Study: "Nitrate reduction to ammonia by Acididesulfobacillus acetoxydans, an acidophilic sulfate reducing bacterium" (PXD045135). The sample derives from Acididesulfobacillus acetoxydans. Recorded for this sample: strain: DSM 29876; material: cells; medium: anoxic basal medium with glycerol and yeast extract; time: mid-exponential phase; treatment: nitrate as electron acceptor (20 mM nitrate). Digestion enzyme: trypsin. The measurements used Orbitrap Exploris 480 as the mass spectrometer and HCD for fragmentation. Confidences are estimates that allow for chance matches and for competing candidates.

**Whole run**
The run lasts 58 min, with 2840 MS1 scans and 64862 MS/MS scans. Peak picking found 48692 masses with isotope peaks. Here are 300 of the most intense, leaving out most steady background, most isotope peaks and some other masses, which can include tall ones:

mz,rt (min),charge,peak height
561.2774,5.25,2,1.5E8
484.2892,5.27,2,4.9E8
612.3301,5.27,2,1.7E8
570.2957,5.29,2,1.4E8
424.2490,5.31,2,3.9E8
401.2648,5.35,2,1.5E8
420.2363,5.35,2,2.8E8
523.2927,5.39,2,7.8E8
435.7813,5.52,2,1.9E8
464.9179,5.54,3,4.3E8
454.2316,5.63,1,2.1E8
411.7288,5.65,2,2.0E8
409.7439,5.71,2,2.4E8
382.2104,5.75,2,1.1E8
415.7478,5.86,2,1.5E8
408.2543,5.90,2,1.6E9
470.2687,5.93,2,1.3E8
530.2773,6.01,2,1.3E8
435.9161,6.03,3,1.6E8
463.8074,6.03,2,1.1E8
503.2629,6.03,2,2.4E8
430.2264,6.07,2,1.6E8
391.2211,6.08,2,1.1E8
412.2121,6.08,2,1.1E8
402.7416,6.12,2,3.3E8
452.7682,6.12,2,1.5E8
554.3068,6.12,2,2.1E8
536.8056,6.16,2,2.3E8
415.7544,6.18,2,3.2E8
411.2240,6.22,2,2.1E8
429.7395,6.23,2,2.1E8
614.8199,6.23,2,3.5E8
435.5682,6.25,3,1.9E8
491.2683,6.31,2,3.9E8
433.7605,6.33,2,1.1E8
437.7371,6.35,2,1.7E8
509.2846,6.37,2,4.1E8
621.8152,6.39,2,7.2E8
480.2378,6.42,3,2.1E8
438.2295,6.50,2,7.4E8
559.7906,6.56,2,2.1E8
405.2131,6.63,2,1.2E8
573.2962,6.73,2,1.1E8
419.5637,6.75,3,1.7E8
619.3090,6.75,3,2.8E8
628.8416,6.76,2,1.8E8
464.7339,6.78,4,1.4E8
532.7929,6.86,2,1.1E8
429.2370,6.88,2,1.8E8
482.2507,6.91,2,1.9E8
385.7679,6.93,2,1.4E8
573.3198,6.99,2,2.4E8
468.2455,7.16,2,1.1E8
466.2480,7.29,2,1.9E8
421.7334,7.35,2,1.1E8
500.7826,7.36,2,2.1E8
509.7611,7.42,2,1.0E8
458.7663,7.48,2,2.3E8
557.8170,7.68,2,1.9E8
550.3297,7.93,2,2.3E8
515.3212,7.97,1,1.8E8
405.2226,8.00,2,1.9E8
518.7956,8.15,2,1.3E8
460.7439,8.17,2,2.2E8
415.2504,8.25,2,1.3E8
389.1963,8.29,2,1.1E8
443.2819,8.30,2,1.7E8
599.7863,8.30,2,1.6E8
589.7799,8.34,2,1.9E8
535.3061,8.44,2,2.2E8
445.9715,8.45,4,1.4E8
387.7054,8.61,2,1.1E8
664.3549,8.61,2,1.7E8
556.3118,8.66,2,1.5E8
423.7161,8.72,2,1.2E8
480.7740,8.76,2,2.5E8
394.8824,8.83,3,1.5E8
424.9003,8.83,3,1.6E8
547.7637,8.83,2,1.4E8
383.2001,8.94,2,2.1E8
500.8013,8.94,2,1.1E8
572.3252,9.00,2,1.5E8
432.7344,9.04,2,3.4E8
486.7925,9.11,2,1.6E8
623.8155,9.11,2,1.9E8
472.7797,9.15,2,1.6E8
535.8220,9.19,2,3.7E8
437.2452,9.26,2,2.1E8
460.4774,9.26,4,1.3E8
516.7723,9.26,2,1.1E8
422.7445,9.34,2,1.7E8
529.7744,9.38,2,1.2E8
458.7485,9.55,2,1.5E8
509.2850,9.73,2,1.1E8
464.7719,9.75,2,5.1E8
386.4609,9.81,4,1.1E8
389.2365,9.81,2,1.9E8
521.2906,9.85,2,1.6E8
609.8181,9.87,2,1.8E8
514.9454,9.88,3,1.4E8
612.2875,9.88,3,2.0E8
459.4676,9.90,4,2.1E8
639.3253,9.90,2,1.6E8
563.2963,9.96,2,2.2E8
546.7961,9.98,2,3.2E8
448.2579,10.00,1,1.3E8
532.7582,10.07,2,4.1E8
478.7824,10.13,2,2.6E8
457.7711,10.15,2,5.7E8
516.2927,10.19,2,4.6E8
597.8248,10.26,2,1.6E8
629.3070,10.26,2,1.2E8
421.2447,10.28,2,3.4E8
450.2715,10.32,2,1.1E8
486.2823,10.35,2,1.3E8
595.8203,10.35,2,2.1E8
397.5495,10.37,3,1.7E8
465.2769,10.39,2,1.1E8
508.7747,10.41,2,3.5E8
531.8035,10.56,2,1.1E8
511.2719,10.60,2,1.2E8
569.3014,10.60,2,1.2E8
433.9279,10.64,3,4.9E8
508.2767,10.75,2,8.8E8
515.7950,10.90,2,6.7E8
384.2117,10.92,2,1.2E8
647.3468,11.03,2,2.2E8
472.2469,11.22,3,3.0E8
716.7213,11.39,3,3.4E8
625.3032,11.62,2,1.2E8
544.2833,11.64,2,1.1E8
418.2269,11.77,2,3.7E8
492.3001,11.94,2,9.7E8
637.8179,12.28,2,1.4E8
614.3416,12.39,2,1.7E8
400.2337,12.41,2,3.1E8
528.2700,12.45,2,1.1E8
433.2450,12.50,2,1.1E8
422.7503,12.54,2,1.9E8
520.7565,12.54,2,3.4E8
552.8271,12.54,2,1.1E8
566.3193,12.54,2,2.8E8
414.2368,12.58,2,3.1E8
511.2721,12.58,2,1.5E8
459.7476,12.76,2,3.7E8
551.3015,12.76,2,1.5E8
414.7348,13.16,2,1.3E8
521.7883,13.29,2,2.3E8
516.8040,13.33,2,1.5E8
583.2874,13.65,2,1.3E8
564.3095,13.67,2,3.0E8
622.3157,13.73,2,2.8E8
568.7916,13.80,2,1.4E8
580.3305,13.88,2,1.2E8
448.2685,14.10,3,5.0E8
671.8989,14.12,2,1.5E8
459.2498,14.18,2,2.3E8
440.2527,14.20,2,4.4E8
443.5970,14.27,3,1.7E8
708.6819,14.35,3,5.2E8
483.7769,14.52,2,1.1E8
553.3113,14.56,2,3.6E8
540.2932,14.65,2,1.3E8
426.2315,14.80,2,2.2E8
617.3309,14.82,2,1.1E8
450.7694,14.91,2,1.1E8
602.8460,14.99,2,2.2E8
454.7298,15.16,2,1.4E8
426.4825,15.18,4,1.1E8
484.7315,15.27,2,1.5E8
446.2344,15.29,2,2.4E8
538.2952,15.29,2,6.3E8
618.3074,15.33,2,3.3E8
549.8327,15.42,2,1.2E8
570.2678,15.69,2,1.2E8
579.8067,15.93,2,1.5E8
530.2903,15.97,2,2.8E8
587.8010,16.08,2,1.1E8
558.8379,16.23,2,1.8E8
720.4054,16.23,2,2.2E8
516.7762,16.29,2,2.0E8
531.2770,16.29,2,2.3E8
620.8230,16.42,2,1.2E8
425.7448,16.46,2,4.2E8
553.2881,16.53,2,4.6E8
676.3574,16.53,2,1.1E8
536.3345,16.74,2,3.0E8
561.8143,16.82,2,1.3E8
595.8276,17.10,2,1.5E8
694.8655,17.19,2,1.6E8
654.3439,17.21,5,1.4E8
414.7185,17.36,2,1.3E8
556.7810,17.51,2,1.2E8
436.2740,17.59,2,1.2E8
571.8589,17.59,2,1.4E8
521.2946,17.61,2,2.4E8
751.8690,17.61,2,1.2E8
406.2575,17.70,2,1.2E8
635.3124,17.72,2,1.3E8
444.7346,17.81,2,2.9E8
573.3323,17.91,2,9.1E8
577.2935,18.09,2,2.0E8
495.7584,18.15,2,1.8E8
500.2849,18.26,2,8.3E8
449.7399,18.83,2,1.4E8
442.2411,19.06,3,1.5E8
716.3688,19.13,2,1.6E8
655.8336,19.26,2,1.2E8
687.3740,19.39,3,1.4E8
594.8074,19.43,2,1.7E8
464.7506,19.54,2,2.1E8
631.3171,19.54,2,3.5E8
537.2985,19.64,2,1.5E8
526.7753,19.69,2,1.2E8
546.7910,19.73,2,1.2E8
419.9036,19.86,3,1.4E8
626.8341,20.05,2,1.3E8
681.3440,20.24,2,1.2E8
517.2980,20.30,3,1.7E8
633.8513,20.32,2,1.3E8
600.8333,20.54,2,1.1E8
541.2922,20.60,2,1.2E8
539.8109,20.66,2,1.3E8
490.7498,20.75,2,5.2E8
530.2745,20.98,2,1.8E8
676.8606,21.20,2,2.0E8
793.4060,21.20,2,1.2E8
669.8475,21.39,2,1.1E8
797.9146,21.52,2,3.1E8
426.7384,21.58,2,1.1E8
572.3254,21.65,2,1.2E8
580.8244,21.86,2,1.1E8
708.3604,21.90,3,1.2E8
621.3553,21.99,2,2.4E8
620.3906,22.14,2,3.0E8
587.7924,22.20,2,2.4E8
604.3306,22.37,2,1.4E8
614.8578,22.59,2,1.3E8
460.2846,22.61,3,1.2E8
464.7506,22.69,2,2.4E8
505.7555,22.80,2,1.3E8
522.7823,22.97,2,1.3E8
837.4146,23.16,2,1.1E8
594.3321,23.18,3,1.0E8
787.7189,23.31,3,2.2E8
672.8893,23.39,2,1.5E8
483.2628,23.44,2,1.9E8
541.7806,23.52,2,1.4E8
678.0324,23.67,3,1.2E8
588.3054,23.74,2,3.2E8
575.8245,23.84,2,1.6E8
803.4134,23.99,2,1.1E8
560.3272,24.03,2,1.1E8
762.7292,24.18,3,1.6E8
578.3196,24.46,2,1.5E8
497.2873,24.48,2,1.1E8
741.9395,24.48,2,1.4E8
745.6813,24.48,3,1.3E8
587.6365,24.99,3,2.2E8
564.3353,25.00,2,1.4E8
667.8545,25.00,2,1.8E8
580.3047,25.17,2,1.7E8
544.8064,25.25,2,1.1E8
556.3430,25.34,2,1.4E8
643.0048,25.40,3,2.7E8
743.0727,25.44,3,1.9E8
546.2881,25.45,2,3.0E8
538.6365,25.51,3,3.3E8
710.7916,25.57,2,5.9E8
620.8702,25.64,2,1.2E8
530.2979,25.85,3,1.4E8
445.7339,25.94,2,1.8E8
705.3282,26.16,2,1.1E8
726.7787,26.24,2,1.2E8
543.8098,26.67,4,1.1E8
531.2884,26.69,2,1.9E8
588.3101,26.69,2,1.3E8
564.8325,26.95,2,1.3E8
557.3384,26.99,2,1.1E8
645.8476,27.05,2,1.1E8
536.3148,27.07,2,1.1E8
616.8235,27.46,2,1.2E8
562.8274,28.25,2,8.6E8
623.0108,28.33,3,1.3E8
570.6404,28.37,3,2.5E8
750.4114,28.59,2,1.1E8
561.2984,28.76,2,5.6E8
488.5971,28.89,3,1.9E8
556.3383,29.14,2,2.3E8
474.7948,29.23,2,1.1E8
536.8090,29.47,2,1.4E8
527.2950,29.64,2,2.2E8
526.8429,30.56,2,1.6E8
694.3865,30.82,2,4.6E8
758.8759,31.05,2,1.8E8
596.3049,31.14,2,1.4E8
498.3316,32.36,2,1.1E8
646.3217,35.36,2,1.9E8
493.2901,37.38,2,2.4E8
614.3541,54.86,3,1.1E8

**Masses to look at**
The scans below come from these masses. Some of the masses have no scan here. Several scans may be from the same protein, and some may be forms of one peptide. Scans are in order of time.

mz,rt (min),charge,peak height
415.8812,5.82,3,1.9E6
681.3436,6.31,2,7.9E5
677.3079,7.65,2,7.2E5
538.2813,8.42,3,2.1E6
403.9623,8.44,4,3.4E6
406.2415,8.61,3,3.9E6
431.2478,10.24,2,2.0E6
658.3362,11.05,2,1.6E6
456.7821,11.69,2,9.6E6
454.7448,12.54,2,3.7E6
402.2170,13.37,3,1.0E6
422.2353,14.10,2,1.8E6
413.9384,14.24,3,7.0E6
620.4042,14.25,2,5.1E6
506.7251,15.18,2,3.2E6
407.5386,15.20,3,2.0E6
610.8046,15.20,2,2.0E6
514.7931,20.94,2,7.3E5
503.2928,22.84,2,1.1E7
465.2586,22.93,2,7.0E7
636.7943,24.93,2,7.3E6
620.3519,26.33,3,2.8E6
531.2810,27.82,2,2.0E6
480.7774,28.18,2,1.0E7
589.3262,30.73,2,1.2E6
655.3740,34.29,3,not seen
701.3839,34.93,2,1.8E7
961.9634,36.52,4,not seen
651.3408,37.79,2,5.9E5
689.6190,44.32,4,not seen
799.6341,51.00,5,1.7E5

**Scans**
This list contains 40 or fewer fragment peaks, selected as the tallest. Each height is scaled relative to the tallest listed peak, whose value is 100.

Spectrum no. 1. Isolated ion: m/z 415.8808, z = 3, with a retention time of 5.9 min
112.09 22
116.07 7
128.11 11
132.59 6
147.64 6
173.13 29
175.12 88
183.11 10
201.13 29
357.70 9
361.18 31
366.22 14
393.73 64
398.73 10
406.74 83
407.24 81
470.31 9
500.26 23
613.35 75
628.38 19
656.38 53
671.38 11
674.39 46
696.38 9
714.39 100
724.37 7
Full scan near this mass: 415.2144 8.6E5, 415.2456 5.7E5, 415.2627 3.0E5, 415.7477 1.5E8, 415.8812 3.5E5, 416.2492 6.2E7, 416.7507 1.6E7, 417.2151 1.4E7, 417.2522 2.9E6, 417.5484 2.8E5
Peak identities: none made
Proposed sequence: unidentified

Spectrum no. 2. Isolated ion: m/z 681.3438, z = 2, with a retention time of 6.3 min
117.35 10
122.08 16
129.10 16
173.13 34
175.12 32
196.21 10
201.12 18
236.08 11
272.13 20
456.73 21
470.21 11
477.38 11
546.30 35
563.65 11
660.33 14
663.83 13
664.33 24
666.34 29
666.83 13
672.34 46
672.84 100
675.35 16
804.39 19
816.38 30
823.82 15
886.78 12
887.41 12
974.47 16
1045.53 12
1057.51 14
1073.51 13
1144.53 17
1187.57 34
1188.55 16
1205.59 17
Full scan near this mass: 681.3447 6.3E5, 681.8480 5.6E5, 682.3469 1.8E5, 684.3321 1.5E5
Peak identities: y1 at 175.12 | y5 at 546.30 | y6 at 675.35 | y7 at 804.39 | b2 at 201.12 | b7 at 816.38 | b8 at 887.41 | b9 at 974.47 | b10 at 1073.51 | b11 at 1187.57 | y2-NH3 at 272.13 | y9-NH3 at 1057.51 | y10-NH3 at 1144.53 | a2 at 173.13 | a10 at 1045.53 | prec-H2O++ at 672.34 | prec-NH3++ at 672.84
Proposed sequence: SLSNREEASVNR - 99%
From: Non-homologous end joining protein Ku (ku, A0A8S0Y3Y8)

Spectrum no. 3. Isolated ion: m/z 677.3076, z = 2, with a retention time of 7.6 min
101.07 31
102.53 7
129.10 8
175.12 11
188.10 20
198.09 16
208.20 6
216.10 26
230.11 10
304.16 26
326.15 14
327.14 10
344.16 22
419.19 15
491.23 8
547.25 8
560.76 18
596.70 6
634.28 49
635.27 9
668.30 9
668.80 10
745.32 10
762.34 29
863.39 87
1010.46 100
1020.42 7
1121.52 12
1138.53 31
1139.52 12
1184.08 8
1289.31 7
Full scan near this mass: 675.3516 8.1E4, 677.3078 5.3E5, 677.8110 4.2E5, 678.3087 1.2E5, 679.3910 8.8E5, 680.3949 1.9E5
Peak identities: y1 at 175.12 | y2 at 304.16 | y3 at 419.19 | y4 at 547.25 | y5 at 634.28 | y6 at 762.34 | y7 at 863.39 | y8 at 1010.46 | y9 at 1138.53 | b2 at 216.10 | b3 at 344.16 | b4 at 491.23 | y6-NH3 at 745.32 | y9-H2O++ at 560.76 | b2-H2O at 198.09 | b3-H2O at 326.15 | b3-NH3 at 327.14 | a2 at 188.10 | prec-H2O++ at 668.30 | prec-NH3++ at 668.80 | internal-TQ at 230.11 | imm Q at 101.07
Proposed sequence: NTQFTQSQDER - 99%
From: HTH-type transcriptional regulator CysL (DEACI_0455, A0A8S0XAH7)

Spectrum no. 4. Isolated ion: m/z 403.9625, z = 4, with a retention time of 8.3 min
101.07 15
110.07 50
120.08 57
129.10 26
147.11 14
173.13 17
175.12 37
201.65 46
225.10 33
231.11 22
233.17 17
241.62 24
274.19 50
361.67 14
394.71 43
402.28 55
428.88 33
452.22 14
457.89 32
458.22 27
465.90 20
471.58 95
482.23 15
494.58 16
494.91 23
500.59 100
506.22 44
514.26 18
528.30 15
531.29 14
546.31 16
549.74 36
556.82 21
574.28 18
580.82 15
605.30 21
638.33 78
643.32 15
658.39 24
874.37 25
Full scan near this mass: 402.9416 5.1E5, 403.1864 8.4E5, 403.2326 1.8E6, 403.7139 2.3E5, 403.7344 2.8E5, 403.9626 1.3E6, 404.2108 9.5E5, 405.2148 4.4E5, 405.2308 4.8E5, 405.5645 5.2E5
Peak identities: y1 at 147.11 | y3 at 402.28 | y3++ at 201.65 | y9++ at 580.82 | y10++ at 638.33 | y11+++ at 471.58 | y12+++ at 500.59 | y1-H2O at 129.10 | a2 at 173.13 | internal-SH at 225.10 | imm H at 110.07 | imm F at 120.08
Proposed sequence: ISHDRPEFNDVRK - 99%
From: UPF0229 protein ABC1477 (DEACI_1901, A0A8S0XWT2)

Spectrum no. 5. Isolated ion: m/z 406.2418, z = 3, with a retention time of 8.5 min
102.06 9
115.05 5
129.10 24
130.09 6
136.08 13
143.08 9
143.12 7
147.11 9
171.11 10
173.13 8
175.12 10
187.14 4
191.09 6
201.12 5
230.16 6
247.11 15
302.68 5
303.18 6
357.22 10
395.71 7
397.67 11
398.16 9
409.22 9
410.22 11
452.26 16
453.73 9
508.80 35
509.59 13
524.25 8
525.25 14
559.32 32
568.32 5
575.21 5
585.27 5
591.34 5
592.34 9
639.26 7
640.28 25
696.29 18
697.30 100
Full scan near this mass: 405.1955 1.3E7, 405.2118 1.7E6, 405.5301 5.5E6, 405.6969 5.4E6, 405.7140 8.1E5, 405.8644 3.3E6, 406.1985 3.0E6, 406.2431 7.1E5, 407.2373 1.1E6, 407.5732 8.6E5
Peak identities: y1 at 175.12 | y3++ at 230.16 | y6++ at 395.71 | y7++ at 452.26 | y8++ at 508.80 | y9++ at 559.32 | b2 at 201.12 | a2 at 173.13 | imm E at 102.06
Proposed sequence: VTLLSEDKRR - 99%
From: HTH-type transcriptional regulator CysL (DEACI_0455, A0A8S0XAH7)

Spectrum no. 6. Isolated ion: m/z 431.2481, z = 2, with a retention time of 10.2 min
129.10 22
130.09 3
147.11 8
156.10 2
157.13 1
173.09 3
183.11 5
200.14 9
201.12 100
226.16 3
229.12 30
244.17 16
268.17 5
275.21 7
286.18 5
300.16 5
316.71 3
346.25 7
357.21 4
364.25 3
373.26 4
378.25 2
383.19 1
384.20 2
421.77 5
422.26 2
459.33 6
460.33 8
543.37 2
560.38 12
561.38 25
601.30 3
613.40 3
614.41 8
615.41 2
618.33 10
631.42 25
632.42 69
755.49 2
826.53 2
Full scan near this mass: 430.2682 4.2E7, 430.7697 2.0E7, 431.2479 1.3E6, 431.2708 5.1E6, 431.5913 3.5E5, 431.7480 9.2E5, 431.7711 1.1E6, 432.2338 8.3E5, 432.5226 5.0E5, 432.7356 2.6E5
Peak identities: y1 at 147.11 | y2 at 244.17 | b5 at 618.33 | y1-H2O at 129.10 | y1-NH3 at 130.09 | y2-H2O at 226.16 | b5-NH3 at 601.30
Proposed sequence: KLNFDPK - 85% / anything else - 15%
From: Methyltransferase domain protein (DEACI_0410, A0A8S0WLH5)
Likely also present: DLATLAKK, charge 2, m/z 430.27; its peaks: b2 at 229.12 | y2 at 275.21 | b3 at 300.16 | y3 at 346.25 | y4 at 459.33 | y5 at 560.38 | y6 at 631.42

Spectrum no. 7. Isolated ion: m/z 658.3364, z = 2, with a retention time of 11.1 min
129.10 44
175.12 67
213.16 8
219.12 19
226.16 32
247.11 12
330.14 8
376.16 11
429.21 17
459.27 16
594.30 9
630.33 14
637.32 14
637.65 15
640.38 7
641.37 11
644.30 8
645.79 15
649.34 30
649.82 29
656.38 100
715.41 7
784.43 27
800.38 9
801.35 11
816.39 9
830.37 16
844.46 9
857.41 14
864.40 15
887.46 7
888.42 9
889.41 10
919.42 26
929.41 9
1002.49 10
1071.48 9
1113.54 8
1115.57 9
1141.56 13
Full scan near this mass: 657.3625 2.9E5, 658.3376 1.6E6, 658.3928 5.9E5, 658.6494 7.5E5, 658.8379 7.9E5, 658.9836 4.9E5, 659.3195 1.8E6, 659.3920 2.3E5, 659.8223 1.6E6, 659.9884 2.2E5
Peak identities: y1 at 175.12 | y6 at 715.41 | y7 at 844.46 | b7 at 801.35 | b8 at 929.41 | b10 at 1141.56 | prec-H2O++ at 649.34 | prec-NH3++ at 649.82
Proposed sequence: GREEEAEQIVR - 99%
From: Benzoate transport protein (DEACI_1583, A0A8S0X4N3)

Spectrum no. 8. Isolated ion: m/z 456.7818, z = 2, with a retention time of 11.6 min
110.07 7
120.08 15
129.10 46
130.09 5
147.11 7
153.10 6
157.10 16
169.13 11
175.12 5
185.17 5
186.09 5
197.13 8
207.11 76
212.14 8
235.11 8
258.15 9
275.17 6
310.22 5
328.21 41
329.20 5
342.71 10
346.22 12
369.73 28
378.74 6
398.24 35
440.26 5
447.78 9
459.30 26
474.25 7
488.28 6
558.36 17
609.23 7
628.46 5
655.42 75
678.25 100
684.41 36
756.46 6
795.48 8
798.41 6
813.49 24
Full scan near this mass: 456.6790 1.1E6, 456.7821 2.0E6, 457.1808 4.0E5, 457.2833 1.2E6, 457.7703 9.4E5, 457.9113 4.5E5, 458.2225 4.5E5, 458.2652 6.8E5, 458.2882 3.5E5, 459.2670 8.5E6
Peak identities: y1 at 147.11 | y3 at 275.17 | y4 at 346.22 | y5 at 459.30 | y6 at 558.36 | y7 at 655.42 | y7++ at 328.21 | y8 at 756.46 | y8++ at 378.74 | y9 at 813.49 | b2 at 157.10 | b3 at 258.15 | y1-NH3 at 130.09 | y8-H2O++ at 369.73 | y9-H2O at 795.48 | y9-H2O++ at 398.24 | a2 at 129.10 | prec-H2O++ at 447.78 | internal-PV-CO at 169.13 | internal-PV at 197.13 | internal-PVL at 310.22
Proposed sequence: VGTPVLAGAK - 99%
From: Large ribosomal subunit protein bL21 (rplU, A0A8S0WKJ6)

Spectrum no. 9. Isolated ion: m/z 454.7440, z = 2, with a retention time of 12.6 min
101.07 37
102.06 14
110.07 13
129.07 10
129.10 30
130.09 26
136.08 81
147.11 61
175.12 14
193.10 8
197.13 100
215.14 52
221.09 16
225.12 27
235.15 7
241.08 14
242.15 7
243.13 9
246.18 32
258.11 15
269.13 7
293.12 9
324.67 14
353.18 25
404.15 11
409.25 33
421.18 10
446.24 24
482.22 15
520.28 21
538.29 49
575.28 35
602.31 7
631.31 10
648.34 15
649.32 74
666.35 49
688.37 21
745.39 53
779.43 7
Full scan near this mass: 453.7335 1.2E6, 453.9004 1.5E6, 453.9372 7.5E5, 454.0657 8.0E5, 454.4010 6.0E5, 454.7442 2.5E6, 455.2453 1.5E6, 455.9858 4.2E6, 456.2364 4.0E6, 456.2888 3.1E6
Peak identities: y1 at 147.11 | y2 at 246.18 | y3 at 409.25 | y4 at 538.29 | y5 at 666.35 | y6 at 779.43 | b2 at 243.13 | y1-H2O at 129.10 | y1-NH3 at 130.09 | y4-H2O at 520.28 | y5-H2O at 648.34 | y5-NH3 at 649.32 | y5-H2O++ at 324.67 | b2-H2O at 225.12 | b3-H2O at 353.18 | b4-H2O at 482.22 | a1 at 102.06 | a2 at 215.14 | internal-LQ at 242.15 | internal-QE at 258.11 | internal-EY at 293.12 | internal-QEY at 421.18 | imm Q at 101.07 | imm Y at 136.08
Proposed sequence: ELQEYVK - 99%
From: AMP-dependent synthetase/ligase (DEACI_2845, A0A8S0WGT2)

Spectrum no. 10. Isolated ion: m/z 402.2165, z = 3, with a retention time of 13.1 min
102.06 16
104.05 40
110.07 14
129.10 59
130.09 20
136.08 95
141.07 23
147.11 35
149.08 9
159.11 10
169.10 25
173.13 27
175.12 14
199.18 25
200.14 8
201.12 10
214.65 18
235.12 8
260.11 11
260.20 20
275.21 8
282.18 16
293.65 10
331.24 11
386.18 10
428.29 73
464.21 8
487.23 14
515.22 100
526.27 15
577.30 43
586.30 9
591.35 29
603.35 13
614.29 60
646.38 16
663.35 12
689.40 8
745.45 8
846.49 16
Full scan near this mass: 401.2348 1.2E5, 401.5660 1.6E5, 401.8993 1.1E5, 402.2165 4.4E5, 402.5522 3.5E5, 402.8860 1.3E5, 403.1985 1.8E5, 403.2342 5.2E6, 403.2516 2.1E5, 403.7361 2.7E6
Peak identities: y1 at 147.11 | y2 at 260.20 | y3 at 331.24 | y4 at 428.29 | y4++ at 214.65 | y5 at 591.35 | b3 at 386.18 | b4 at 515.22 | b5 at 614.29 | y1-H2O at 129.10 | y1-NH3 at 130.09 | a4 at 487.23 | a5 at 586.30 | internal-PA at 169.10 | internal-PAL at 282.18 | imm E at 102.06 | imm Y at 136.08
Proposed sequence: DRNEVYPALK - 99%
From: UPF0229 protein ABC1477 (DEACI_1901, A0A8S0XWT2)

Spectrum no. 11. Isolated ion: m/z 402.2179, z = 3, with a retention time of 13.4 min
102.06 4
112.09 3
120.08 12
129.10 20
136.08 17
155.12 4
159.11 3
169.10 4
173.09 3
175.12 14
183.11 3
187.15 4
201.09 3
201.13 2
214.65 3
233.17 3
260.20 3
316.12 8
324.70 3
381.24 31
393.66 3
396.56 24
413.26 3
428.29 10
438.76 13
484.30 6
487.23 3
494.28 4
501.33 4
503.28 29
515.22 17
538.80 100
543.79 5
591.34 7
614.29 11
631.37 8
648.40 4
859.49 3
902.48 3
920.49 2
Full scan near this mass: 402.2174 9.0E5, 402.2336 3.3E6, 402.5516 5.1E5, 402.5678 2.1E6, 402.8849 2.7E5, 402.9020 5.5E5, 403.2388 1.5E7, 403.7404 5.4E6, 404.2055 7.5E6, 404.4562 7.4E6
Same precursor as scan 10 and at about the same time. Shared peaks include scan 10's b4, b5, y2, y4 and y4++.
Peak identities: y2 at 260.20 | y4 at 428.29 | y4++ at 214.65 | b4 at 515.22 | b5 at 614.29 | y1-H2O at 129.10 | a4 at 487.23 | imm E at 102.06 | imm R-NH3 at 112.09 | imm Y at 136.08
Proposed sequence: DRNEVYPALK - 90%
From: UPF0229 protein ABC1477 (DEACI_1901, A0A8S0XWT2)

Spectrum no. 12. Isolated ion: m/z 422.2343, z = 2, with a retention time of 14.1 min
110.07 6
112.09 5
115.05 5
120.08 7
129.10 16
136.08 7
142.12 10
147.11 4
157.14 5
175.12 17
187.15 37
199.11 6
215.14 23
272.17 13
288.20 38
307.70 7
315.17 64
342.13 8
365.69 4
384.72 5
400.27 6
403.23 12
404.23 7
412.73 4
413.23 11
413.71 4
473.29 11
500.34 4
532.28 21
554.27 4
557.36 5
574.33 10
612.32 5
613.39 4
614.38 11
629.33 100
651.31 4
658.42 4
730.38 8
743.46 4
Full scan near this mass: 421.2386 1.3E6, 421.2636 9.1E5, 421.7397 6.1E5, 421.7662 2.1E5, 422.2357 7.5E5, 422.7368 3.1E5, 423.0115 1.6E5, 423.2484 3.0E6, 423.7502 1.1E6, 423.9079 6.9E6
Peak identities: y1 at 175.12 | y2 at 288.20 | y3 at 403.23 | y4 at 532.28 | y5 at 629.33 | y5++ at 315.17 | y6 at 730.38 | y6++ at 365.69 | b2 at 215.14 | a2 at 187.15 | prec-H2O++ at 413.23 | internal-TP at 199.11 | internal-PED at 342.13 | imm R-NH3 at 112.09
Proposed sequence: ITPEDLR - 99%
From: UPF0229 protein ABC1477 (DEACI_1901, A0A8S0XWT2)

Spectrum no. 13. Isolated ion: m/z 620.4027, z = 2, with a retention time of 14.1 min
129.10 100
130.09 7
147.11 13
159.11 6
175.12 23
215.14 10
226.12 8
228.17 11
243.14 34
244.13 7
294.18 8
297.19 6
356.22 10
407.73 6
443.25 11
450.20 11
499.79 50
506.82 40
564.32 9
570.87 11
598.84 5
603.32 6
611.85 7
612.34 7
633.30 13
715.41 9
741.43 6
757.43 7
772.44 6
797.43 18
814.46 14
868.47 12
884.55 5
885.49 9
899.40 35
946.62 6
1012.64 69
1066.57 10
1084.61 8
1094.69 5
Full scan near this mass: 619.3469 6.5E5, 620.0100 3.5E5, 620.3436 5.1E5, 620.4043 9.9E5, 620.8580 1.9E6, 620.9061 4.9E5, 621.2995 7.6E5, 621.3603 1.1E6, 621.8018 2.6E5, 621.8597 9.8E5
Peak identities: y1 at 147.11 | y2 at 294.18 | y9 at 1012.64 | y9++ at 506.82 | y10++ at 570.87 | b2 at 228.17 | b9 at 946.62 | y1-H2O at 129.10 | y1-NH3 at 130.09
Proposed sequence: VKPVRPVGLFK - 90%
From: AMP-dependent synthetase/ligase (DEACI_2845, A0A8S0WGT2)

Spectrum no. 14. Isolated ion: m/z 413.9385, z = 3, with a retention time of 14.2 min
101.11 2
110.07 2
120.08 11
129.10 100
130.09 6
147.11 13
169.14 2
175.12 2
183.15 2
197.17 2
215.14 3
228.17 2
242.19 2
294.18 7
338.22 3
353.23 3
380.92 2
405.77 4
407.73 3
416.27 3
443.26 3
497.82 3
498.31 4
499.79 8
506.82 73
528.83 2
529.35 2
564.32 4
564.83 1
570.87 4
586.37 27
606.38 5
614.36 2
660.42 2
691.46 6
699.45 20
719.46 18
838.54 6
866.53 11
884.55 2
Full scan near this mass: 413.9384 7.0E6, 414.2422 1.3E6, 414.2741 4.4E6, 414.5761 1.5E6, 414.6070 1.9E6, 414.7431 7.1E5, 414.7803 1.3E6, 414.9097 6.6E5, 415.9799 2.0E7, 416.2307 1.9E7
Same neutral mass as scan 13, at another charge and at about the same time. Recurring here: that scan's b2, y1, y2, y9++ and y10++.
Peak identities: y1 at 147.11 | y2 at 294.18 | y6 at 660.42 | y9++ at 506.82 | y9+++ at 338.22 | y10++ at 570.87 | y10+++ at 380.92 | b2 at 228.17 | y1-H2O at 129.10 | y1-NH3 at 130.09 | y9-NH3++ at 498.31 | internal-PVR at 353.23 | internal-PVRPVG at 606.38 | imm K at 101.11 | imm F at 120.08
Proposed sequence: VKPVRPVGLFK - 99%
From: AMP-dependent synthetase/ligase (DEACI_2845, A0A8S0WGT2)
Likely also present: KLGLALGR, charge 2, m/z 414.28; its peaks: y1 at 175.12 | b2 at 242.19 | y4 at 416.27 | y5 at 529.35 | y6 at 586.37 | y7 at 699.45

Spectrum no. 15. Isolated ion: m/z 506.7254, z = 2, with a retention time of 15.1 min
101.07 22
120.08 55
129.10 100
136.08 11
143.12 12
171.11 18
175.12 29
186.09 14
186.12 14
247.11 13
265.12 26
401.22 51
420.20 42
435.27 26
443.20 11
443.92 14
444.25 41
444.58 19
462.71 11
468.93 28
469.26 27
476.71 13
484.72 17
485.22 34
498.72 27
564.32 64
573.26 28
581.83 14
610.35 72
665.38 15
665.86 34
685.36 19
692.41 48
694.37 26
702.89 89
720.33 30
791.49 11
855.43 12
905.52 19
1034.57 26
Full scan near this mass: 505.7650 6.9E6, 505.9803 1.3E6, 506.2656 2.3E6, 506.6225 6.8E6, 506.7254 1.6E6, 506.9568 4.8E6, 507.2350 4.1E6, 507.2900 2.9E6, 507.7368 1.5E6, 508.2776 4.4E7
Peak identities: y1 at 175.12 | y3 at 401.22 | y5 at 573.26 | y6 at 720.33 | a2 at 265.12 | imm F at 120.08 | imm Y at 136.08
Proposed sequence: EYFGDPER - 98%
From: AMP-dependent synthetase/ligase (DEACI_2845, A0A8S0WGT2)
Likely also present: LGQGKENVKEFLR, charge 3, m/z 506.62; its peaks: b2 at 171.11 | y3 at 435.27 | y4 at 564.32 | y5 at 692.41 | y7 at 905.52

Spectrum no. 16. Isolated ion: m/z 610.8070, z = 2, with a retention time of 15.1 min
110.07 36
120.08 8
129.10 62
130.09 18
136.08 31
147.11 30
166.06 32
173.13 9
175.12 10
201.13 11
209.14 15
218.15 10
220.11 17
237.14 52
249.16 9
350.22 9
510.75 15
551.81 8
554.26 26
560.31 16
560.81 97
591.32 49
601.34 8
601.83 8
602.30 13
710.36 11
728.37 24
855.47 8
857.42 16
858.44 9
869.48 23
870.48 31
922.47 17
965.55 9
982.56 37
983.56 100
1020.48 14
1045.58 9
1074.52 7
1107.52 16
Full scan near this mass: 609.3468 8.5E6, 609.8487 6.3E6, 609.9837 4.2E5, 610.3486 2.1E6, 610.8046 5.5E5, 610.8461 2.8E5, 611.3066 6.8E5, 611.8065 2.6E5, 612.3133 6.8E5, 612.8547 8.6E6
Peak identities: y1 at 147.11 | y2 at 218.15 | y5 at 591.32 | y6 at 728.37 | y7 at 857.42 | y8 at 1020.48 | y8++ at 510.75 | y9 at 1107.52 | y9++ at 554.26 | b2 at 201.13 | y1-H2O at 129.10 | y1-NH3 at 130.09 | y6-H2O at 710.36 | a2 at 173.13 | imm H at 110.07 | imm F at 120.08 | imm Y at 136.08
Proposed sequence: LSYEHPEFAK - 99%
From: Transcription regulator YcdC, C-terminal (DEACI_0309, A0A8S0Y0C1)

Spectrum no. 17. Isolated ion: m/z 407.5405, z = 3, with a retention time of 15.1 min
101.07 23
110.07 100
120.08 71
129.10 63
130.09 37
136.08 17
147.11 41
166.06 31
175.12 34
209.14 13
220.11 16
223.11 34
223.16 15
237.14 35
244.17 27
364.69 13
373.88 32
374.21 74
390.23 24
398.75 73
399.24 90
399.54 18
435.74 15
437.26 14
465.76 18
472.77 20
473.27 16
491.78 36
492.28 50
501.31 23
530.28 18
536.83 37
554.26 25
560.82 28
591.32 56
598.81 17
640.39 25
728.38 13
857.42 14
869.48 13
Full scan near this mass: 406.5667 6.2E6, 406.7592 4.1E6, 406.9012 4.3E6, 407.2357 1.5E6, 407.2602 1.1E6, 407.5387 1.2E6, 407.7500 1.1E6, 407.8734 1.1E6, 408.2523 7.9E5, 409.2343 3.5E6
Same neutral mass as scan 16, at another charge and at about the same time. Shared peaks include that scan's y1, y5, y6, y7 and y9++.
Peak identities: y1 at 147.11 | y5 at 591.32 | y6 at 728.38 | y6++ at 364.69 | y7 at 857.42 | y9++ at 554.26 | y1-H2O at 129.10 | y1-NH3 at 130.09 | imm H at 110.07 | imm F at 120.08 | imm Y at 136.08
Proposed sequence: LSYEHPEFAK - 99%
From: Transcription regulator YcdC, C-terminal (DEACI_0309, A0A8S0Y0C1)

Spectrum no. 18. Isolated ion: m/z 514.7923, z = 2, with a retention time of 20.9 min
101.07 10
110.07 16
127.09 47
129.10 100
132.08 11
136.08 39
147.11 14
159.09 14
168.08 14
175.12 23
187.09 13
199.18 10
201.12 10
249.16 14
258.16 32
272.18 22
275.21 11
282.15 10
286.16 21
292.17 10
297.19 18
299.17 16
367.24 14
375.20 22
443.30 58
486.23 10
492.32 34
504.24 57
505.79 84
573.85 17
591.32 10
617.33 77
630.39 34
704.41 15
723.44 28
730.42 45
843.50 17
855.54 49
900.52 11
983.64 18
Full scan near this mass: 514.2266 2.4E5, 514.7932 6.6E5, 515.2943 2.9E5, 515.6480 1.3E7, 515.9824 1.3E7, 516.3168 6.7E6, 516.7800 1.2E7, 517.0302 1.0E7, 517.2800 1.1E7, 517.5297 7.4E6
Peak identities: y1 at 175.12 | y3 at 375.20 | y4 at 504.24 | y5 at 617.33 | y6 at 730.42 | y7 at 843.50 | y8 at 900.52 | b3 at 299.17 | y4-H2O at 486.23 | b2-H2O at 168.08 | b3-NH3 at 282.15 | a1 at 101.07 | prec-H2O++ at 505.79
Proposed sequence: QGLLLEAER - 99%
From: Competence protein A (DEACI_1541, A0A8S0W3E8)

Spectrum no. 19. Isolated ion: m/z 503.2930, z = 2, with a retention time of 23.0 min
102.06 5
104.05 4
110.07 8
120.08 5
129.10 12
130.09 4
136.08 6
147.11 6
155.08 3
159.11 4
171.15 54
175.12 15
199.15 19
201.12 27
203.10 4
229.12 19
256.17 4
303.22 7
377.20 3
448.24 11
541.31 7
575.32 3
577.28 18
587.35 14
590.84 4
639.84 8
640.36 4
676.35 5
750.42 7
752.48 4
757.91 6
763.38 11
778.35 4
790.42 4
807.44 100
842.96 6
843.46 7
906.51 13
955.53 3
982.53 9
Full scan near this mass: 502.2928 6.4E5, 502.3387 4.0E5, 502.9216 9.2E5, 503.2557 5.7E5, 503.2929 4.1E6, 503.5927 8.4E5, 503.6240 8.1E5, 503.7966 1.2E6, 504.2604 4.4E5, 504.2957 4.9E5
Peak identities: y1 at 175.12 | y5 at 587.35 | y6 at 750.42 | y7 at 807.44 | y8 at 906.51 | b2 at 199.15 | b3 at 256.17 | y7-NH3 at 790.42 | a2 at 171.15 | imm E at 102.06 | imm Y at 136.08
Proposed sequence: VVGYGEILR - 99%
From: UPF0229 protein ABC1477 (DEACI_1901, A0A8S0XWT2)
Likely also present: MKDLNAASVEAAMR, charge 3, m/z 502.92; its peaks: y3 at 377.20 | y4 at 448.24 | y5 at 577.28 | y6 at 676.35 | y7 at 763.38

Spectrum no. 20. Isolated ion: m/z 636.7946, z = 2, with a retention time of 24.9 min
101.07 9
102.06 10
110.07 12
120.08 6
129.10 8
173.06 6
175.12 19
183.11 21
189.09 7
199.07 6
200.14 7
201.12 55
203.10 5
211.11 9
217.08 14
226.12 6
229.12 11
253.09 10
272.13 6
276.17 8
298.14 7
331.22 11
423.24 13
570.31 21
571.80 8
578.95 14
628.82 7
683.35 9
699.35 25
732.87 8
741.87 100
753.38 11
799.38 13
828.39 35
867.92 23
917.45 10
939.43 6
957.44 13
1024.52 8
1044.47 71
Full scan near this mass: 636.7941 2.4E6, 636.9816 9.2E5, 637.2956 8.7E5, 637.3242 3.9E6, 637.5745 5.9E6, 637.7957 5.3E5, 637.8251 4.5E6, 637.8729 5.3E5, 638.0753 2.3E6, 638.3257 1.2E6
Peak identities: y1 at 175.12 | y2 at 276.17 | y3 at 423.24 | y4 at 570.31 | y5 at 699.35 | y6 at 828.39 | y7 at 957.44 | y8 at 1044.47 | b2 at 229.12 | y7-H2O at 939.43 | b2-H2O at 211.11 | b3-H2O at 298.14 | a1 at 102.06 | a2 at 201.12 | internal-SE-CO at 189.09 | internal-SE-H2O at 199.07 | internal-SE at 217.08 | imm F at 120.08
Proposed sequence: EVSEEEFFTR - 99%
From: UPF0229 protein ABC1477 (DEACI_1901, A0A8S0XWT2)

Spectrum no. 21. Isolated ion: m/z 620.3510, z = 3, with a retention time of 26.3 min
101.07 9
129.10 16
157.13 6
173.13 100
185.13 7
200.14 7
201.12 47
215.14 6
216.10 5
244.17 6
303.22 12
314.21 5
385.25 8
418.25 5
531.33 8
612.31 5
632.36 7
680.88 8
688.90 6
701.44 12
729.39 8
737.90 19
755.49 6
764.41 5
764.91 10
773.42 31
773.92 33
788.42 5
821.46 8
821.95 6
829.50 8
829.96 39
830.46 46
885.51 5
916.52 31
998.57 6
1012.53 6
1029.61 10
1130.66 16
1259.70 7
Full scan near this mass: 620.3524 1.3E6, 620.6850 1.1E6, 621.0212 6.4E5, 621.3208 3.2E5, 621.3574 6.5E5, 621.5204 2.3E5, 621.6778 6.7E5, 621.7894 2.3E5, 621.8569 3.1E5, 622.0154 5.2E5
Peak identities: y2 at 303.22 | y3 at 418.25 | y4 at 531.33 | y6 at 701.44 | y7 at 829.50 | y8 at 916.52 | y9 at 1029.61 | y10 at 1130.66 | y11 at 1259.70 | y12++ at 680.88 | y13++ at 737.90 | y14++ at 773.42 | y15++ at 829.96 | b2 at 201.12 | b3 at 314.21 | y1-H2O at 129.10 | y13-NH3++ at 729.39 | y14-H2O++ at 764.41 | y14-NH3++ at 764.91 | y15-NH3++ at 821.46 | b10-H2O at 1012.53 | a2 at 173.13 | internal-IA-CO at 157.13 | internal-IA at 185.13 | internal-TI at 215.14 | internal-NT at 216.10 | imm Q at 101.07 | y14++ M+1 at 773.92 | y15++ M+1 at 830.46
Proposed sequence: TVIANTETISQGILDRK - 99%
From: HTH-type transcriptional regulator CysL (DEACI_0455, A0A8S0XAH7)

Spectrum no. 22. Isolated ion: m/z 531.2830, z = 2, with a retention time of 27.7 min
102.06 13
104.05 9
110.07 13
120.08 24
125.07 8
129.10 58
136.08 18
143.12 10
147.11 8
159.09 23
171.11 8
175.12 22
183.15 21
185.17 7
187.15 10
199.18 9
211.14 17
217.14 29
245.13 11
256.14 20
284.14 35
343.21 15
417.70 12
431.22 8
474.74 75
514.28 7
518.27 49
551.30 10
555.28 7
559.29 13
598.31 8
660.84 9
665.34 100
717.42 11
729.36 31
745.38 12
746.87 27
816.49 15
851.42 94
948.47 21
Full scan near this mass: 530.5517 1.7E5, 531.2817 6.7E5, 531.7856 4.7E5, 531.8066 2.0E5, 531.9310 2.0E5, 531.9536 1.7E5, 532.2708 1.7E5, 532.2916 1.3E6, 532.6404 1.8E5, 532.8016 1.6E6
Peak identities: y1 at 175.12 | y5 at 518.27 | y6 at 665.34 | y7 at 851.42 | y8 at 948.47 | y8++ at 474.74 | b2 at 211.14 | y7-NH3++ at 417.70 | a2 at 183.15 | internal-PW-CO at 256.14 | internal-PW at 284.14 | imm F at 120.08 | imm W at 159.09
Proposed sequence: LPWFSAGQR - 99%
From: Competence protein A (DEACI_1541, A0A8S0W3E8)

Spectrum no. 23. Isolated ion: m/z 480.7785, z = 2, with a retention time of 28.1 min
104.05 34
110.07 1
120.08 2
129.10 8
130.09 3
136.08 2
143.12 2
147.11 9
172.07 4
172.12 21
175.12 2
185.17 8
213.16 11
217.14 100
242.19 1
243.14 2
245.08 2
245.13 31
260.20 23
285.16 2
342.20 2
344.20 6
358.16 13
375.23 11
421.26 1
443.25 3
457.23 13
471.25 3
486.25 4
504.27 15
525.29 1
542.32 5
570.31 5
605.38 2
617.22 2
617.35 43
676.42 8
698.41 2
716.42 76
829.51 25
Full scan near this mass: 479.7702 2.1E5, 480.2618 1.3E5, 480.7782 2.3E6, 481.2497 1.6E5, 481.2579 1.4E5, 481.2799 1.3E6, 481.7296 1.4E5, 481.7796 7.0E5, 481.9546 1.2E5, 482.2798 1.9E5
Peak identities: y1 at 147.11 | y2 at 260.20 | y3 at 375.23 | y4 at 504.27 | y5 at 617.35 | y6 at 716.42 | y7 at 829.51 | b2 at 245.13 | b3 at 344.20 | y1-H2O at 129.10 | y1-NH3 at 130.09 | y2-H2O at 242.19 | y4-H2O at 486.25 | y6-H2O at 698.41 | a2 at 217.14 | internal-LV-CO at 185.17 | internal-LV at 213.16 | internal-LE at 243.14 | internal-VLE at 342.20 | internal-LED at 358.16 | internal-VLED at 457.23 | internal-LEDL at 471.25 | imm M at 104.05
Proposed sequence: MLVLEDLK - 99%
From: AMP-dependent synthetase/ligase (DEACI_2845, A0A8S0WGT2)
Likely also present: NGIAAIFVR, charge 2, m/z 480.79; its peaks: b2 at 172.07 | y1 at 175.12 | b3 at 285.16 | y3 at 421.26 | y5 at 605.38 | y6 at 676.42

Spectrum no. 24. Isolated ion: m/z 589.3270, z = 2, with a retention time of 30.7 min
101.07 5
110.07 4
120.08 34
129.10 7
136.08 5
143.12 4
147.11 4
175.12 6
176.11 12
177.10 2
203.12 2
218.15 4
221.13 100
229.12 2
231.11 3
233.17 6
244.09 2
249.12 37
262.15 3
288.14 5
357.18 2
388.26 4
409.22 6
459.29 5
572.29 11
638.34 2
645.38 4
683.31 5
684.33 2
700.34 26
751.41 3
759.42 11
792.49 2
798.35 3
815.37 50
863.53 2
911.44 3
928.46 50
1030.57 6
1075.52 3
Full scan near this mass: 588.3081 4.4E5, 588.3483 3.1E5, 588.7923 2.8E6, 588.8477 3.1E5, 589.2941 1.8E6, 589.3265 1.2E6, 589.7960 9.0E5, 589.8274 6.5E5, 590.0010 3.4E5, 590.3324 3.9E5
Peak identities: y1 at 147.11 | y2 at 218.15 | y4 at 388.26 | y5 at 459.29 | y7 at 759.42 | y10 at 1030.57 | b2 at 249.12 | y1-H2O at 129.10 | b2-H2O at 231.11 | b3-H2O at 288.14 | a2 at 221.13 | imm F at 120.08
Proposed sequence: FTGLNWAGIAK - 99%
From: Metalloendopeptidase-like membrane protein (DEACI_2616, A0A8S0Y3C5)
Likely also present: TFIDQYFSR, charge 2, m/z 588.79; its peaks: y1 at 175.12 | y2 at 262.15 | y3 at 409.22 | y4 at 572.29 | y5 at 700.34 | y6 at 815.37 | y7 at 928.46 | y8 at 1075.52

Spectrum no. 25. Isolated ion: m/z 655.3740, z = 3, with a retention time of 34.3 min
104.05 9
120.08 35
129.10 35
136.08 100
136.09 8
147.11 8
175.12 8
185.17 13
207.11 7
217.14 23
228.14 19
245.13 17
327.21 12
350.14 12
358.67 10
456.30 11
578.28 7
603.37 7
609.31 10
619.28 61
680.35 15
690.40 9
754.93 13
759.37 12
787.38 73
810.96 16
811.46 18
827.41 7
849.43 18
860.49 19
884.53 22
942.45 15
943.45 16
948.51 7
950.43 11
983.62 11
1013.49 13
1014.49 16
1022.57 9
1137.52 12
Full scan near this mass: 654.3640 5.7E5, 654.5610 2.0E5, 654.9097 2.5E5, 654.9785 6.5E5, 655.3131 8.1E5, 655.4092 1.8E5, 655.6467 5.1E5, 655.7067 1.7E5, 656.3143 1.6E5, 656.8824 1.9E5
Peak identities: y1 at 175.12 | y4 at 456.30 | y5 at 603.37 | y8 at 1022.57 | y13++ at 810.96 | y14++ at 860.49 | b2 at 245.13 | b12++ at 754.93 | a2 at 217.14 | imm M at 104.05 | imm F at 120.08 | imm Y at 136.08 | y13++ M+1 at 811.46
Proposed sequence: MLVLEDLKQYKFPALR - 90%
From: AMP-dependent synthetase/ligase (DEACI_2845, A0A8S0WGT2)
Likely also present: RFEADPAYADFATMMVK, charge 3, m/z 654.97; its peaks: y1 at 147.11 | y5 at 609.31 | b5 at 619.28 | y6 at 680.35 | b7 at 787.38 | b8 at 950.43 | y9 at 1013.49

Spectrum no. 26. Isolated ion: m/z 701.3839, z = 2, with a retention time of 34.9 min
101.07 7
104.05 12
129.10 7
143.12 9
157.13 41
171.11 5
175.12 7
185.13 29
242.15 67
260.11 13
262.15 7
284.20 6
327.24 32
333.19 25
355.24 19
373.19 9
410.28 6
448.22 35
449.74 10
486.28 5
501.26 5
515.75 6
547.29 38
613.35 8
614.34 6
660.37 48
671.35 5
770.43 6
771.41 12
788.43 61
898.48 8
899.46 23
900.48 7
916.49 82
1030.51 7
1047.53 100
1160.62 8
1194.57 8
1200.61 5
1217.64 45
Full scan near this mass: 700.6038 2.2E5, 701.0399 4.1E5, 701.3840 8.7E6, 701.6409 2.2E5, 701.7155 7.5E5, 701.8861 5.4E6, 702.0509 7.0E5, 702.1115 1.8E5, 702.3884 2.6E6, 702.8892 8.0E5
Peak identities: y1 at 175.12 | y2 at 262.15 | y3 at 333.19 | y4 at 448.22 | y5 at 547.29 | y6 at 660.37 | y7 at 788.43 | y8 at 916.49 | y9 at 1047.53 | y10 at 1160.62 | y11 at 1217.64 | b2 at 185.13 | b3 at 242.15 | b4 at 355.24 | b5 at 486.28 | b6 at 614.34 | y7-H2O at 770.43 | y7-NH3 at 771.41 | y8-H2O at 898.48 | y8-NH3 at 899.46 | y8-H2O++ at 449.74 | y9-NH3 at 1030.51 | y9-NH3++ at 515.75 | y11-NH3 at 1200.61 | a2 at 157.13 | a4 at 327.24 | internal-LG-CO at 143.12 | internal-LG at 171.11 | internal-MQ at 260.11 | internal-LGL at 284.20 | internal-LMQ at 373.19 | imm Q at 101.07 | imm M at 104.05
Proposed sequence: ALGLMQQLVDASR - 99%
From: UPF0229 protein ABC1477 (DEACI_1901, A0A8S0XWT2)

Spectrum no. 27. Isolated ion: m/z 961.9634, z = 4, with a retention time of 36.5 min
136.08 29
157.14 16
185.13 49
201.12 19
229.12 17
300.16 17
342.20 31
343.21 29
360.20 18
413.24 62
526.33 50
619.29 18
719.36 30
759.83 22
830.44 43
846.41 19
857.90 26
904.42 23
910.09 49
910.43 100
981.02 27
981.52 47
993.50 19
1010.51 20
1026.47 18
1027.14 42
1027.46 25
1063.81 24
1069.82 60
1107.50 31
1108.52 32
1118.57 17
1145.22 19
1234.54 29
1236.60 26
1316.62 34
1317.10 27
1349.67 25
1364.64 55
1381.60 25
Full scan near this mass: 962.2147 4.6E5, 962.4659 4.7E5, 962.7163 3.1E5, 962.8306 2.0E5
Peak identities: y3 at 360.20 | y6 at 619.29 | y8 at 846.41 | y12 at 1234.54 | y13 at 1381.60 | y14++ at 759.83 | y16++ at 857.90 | y24++ at 1364.64 | y24+++ at 910.09 | y27+++ at 1026.47 | b2 at 185.13 | b4 at 413.24 | b5 at 526.33 | a2 at 157.14 | internal-ALD at 300.16 | internal-LDL at 342.20 | imm Y at 136.08 | y24+++ M+1 at 910.43
Proposed sequence: LALDLIEADYPPEHYNIYPVHFTDGDNIGSDNAR - 90%
From: UPF0229 protein ABC1477 (DEACI_1901, A0A8S0XWT2)

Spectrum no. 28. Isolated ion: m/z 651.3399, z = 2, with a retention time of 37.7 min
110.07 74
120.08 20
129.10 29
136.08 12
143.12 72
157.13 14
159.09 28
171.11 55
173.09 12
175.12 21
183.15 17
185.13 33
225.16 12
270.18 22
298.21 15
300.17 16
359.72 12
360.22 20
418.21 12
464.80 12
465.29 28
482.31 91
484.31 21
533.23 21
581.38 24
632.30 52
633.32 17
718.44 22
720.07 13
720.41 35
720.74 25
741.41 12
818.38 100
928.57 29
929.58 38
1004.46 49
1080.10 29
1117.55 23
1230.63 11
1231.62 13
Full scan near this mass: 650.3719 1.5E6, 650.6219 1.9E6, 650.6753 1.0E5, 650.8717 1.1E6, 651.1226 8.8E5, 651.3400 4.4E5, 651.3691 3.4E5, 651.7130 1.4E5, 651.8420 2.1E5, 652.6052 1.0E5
Peak identities: y1 at 175.12 | y4 at 418.21 | y5 at 533.23 | y6 at 632.30 | y7 at 818.38 | y8 at 1004.46 | y9 at 1117.55 | b2 at 185.13 | b3 at 298.21 | a2 at 157.13 | imm W at 159.09
Proposed sequence: LALWWVDDAGR - 99%
From: AMP-dependent synthetase/ligase (DEACI_2845, A0A8S0WGT2)
Likely also present: GLVATPDDVRETVFGLPLHVPPLR, charge 4, m/z 650.37; its peaks: b2 at 171.11 | b3 at 270.18 | y4 at 482.31 | y5 at 581.38 | y6 at 718.44 | y8 at 928.57

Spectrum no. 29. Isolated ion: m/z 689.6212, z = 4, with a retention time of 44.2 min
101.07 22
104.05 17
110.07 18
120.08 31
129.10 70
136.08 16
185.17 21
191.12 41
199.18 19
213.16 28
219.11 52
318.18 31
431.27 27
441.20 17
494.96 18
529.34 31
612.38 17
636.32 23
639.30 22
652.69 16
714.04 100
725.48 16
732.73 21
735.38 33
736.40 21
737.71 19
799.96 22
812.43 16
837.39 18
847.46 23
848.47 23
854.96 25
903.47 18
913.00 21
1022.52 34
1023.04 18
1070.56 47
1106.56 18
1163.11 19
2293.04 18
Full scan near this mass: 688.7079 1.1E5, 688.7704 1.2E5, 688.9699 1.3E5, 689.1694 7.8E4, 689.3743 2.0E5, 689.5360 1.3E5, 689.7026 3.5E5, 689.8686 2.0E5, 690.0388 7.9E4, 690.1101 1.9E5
Peak identities: y13++ at 812.43 | y17++ at 1022.52 | y19++ at 1106.56 | y20++ at 1163.11 | b2 at 219.11 | b3 at 318.18 | b4 at 431.27 | y1-H2O at 129.10 | y15-H2O++ at 903.47 | a2 at 191.12 | imm F at 120.08 | imm Y at 136.08
Proposed sequence: AFVILAPGYEASEELKKELQ[+0.9840]EYVK - 65% / AFVILAPGYEASEELKKELQEYVK picked at isotope +1 - 5% / anything else - 30%
Deamidation and a 13C precursor both add about 1 Da.
From: AMP-dependent synthetase/ligase (DEACI_2845, A0A8S0WGT2), if the peptide is right

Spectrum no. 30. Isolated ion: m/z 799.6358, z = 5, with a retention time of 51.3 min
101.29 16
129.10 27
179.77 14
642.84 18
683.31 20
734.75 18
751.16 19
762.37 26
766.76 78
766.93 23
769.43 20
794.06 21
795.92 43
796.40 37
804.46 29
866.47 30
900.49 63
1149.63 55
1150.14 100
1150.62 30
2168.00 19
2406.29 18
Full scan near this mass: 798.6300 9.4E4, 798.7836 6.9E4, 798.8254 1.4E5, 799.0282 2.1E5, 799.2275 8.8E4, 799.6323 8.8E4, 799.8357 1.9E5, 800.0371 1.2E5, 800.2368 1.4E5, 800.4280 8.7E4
Peak identities: none made
Proposed sequence: no reliable match

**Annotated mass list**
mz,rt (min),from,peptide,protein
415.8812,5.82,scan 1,unlabelled,-
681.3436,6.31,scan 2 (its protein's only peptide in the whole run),SLSNREEASVNR,Non-homologous end joining protein Ku (A0A8S0Y3Y8) (rests on one peptide)
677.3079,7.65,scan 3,NTQFTQSQDER,HTH-type transcriptional regulator CysL (A0A8S0XAH7)
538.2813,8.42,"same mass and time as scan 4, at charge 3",ISHDRPEFNDVRK,UPF0229 protein ABC1477 (A0A8S0XWT2)
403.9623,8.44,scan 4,ISHDRPEFNDVRK,UPF0229 protein ABC1477 (A0A8S0XWT2)
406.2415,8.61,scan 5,VTLLSEDKRR,HTH-type transcriptional regulator CysL (A0A8S0XAH7)
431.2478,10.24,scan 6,KLNFDPK,Methyltransferase domain protein (A0A8S0WLH5)
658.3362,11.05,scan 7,GREEEAEQIVR,Benzoate transport protein (A0A8S0X4N3)
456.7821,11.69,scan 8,VGTPVLAGAK,rplU
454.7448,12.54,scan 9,ELQEYVK,AMP-dependent synthetase/ligase (A0A8S0WGT2)
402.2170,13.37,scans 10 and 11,DRNEVYPALK,UPF0229 protein ABC1477 (A0A8S0XWT2)
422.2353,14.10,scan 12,ITPEDLR,UPF0229 protein ABC1477 (A0A8S0XWT2)
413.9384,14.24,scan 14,VKPVRPVGLFK,AMP-dependent synthetase/ligase (A0A8S0WGT2)
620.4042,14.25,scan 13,VKPVRPVGLFK,AMP-dependent synthetase/ligase (A0A8S0WGT2)
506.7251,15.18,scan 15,EYFGDPER,AMP-dependent synthetase/ligase (A0A8S0WGT2)
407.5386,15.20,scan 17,LSYEHPEFAK,"Transcription regulator YcdC, C-terminal (A0A8S0Y0C1)"
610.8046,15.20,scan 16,LSYEHPEFAK,"Transcription regulator YcdC, C-terminal (A0A8S0Y0C1)"
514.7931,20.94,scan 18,QGLLLEAER,Competence protein A (A0A8S0W3E8)
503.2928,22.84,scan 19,VVGYGEILR,UPF0229 protein ABC1477 (A0A8S0XWT2)
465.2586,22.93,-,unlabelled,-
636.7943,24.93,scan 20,EVSEEEFFTR,UPF0229 protein ABC1477 (A0A8S0XWT2)
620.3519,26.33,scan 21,TVIANTETISQGILDRK,HTH-type transcriptional regulator CysL (A0A8S0XAH7)
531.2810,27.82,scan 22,LPWFSAGQR,Competence protein A (A0A8S0W3E8)
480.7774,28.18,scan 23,MLVLEDLK,AMP-dependent synthetase/ligase (A0A8S0WGT2)
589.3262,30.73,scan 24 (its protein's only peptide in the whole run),FTGLNWAGIAK,Metalloendopeptidase-like membrane protein (A0A8S0Y3C5) (rests on one peptide)
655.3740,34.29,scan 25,MLVLEDLKQYKFPALR,AMP-dependent synthetase/ligase (A0A8S0WGT2)
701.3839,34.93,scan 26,ALGLMQQLVDASR,UPF0229 protein ABC1477 (A0A8S0XWT2)
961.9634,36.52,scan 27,LALDLIEADYPPEHYNIYPVHFTDGDNIGSDNAR,UPF0229 protein ABC1477 (A0A8S0XWT2)
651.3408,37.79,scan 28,LALWWVDDAGR,AMP-dependent synthetase/ligase (A0A8S0WGT2)
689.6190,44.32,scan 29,AFVILAPGYEASEELKKELQ[+0.9840]EYVK (uncertain),"AMP-dependent synthetase/ligase (A0A8S0WGT2), if the peptide is right"
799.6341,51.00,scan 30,unlabelled,-

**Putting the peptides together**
- Scans 3, 5 and 21: 3 peptides of HTH-type transcriptional regulator CysL (DEACI_0455, A0A8S0XAH7). These scans cover residues 82-91, 124-140 and 280-290 of its 327 residues.
- Scans 4, 10, 11, 12, 19, 20, 26 and 27: 7 peptides of UPF0229 protein ABC1477 (DEACI_1901, A0A8S0XWT2). These scans cover residues 145-157, 264-270, 335-344, 358-413 and 439-448 of its 452 residues.
- Scans 9, 13, 14, 15, 23, 25 and 28: 6 peptides of AMP-dependent synthetase/ligase (DEACI_2845, A0A8S0WGT2). These scans cover residues 43-53, 292-307, 389-407 and 499-505 of its 552 residues. Scan 29 may belong here too.
- Scans 18 and 22: 2 peptides of Competence protein A (DEACI_1541, A0A8S0W3E8). These scans cover residues 45-53 and 87-95 of its 461 residues.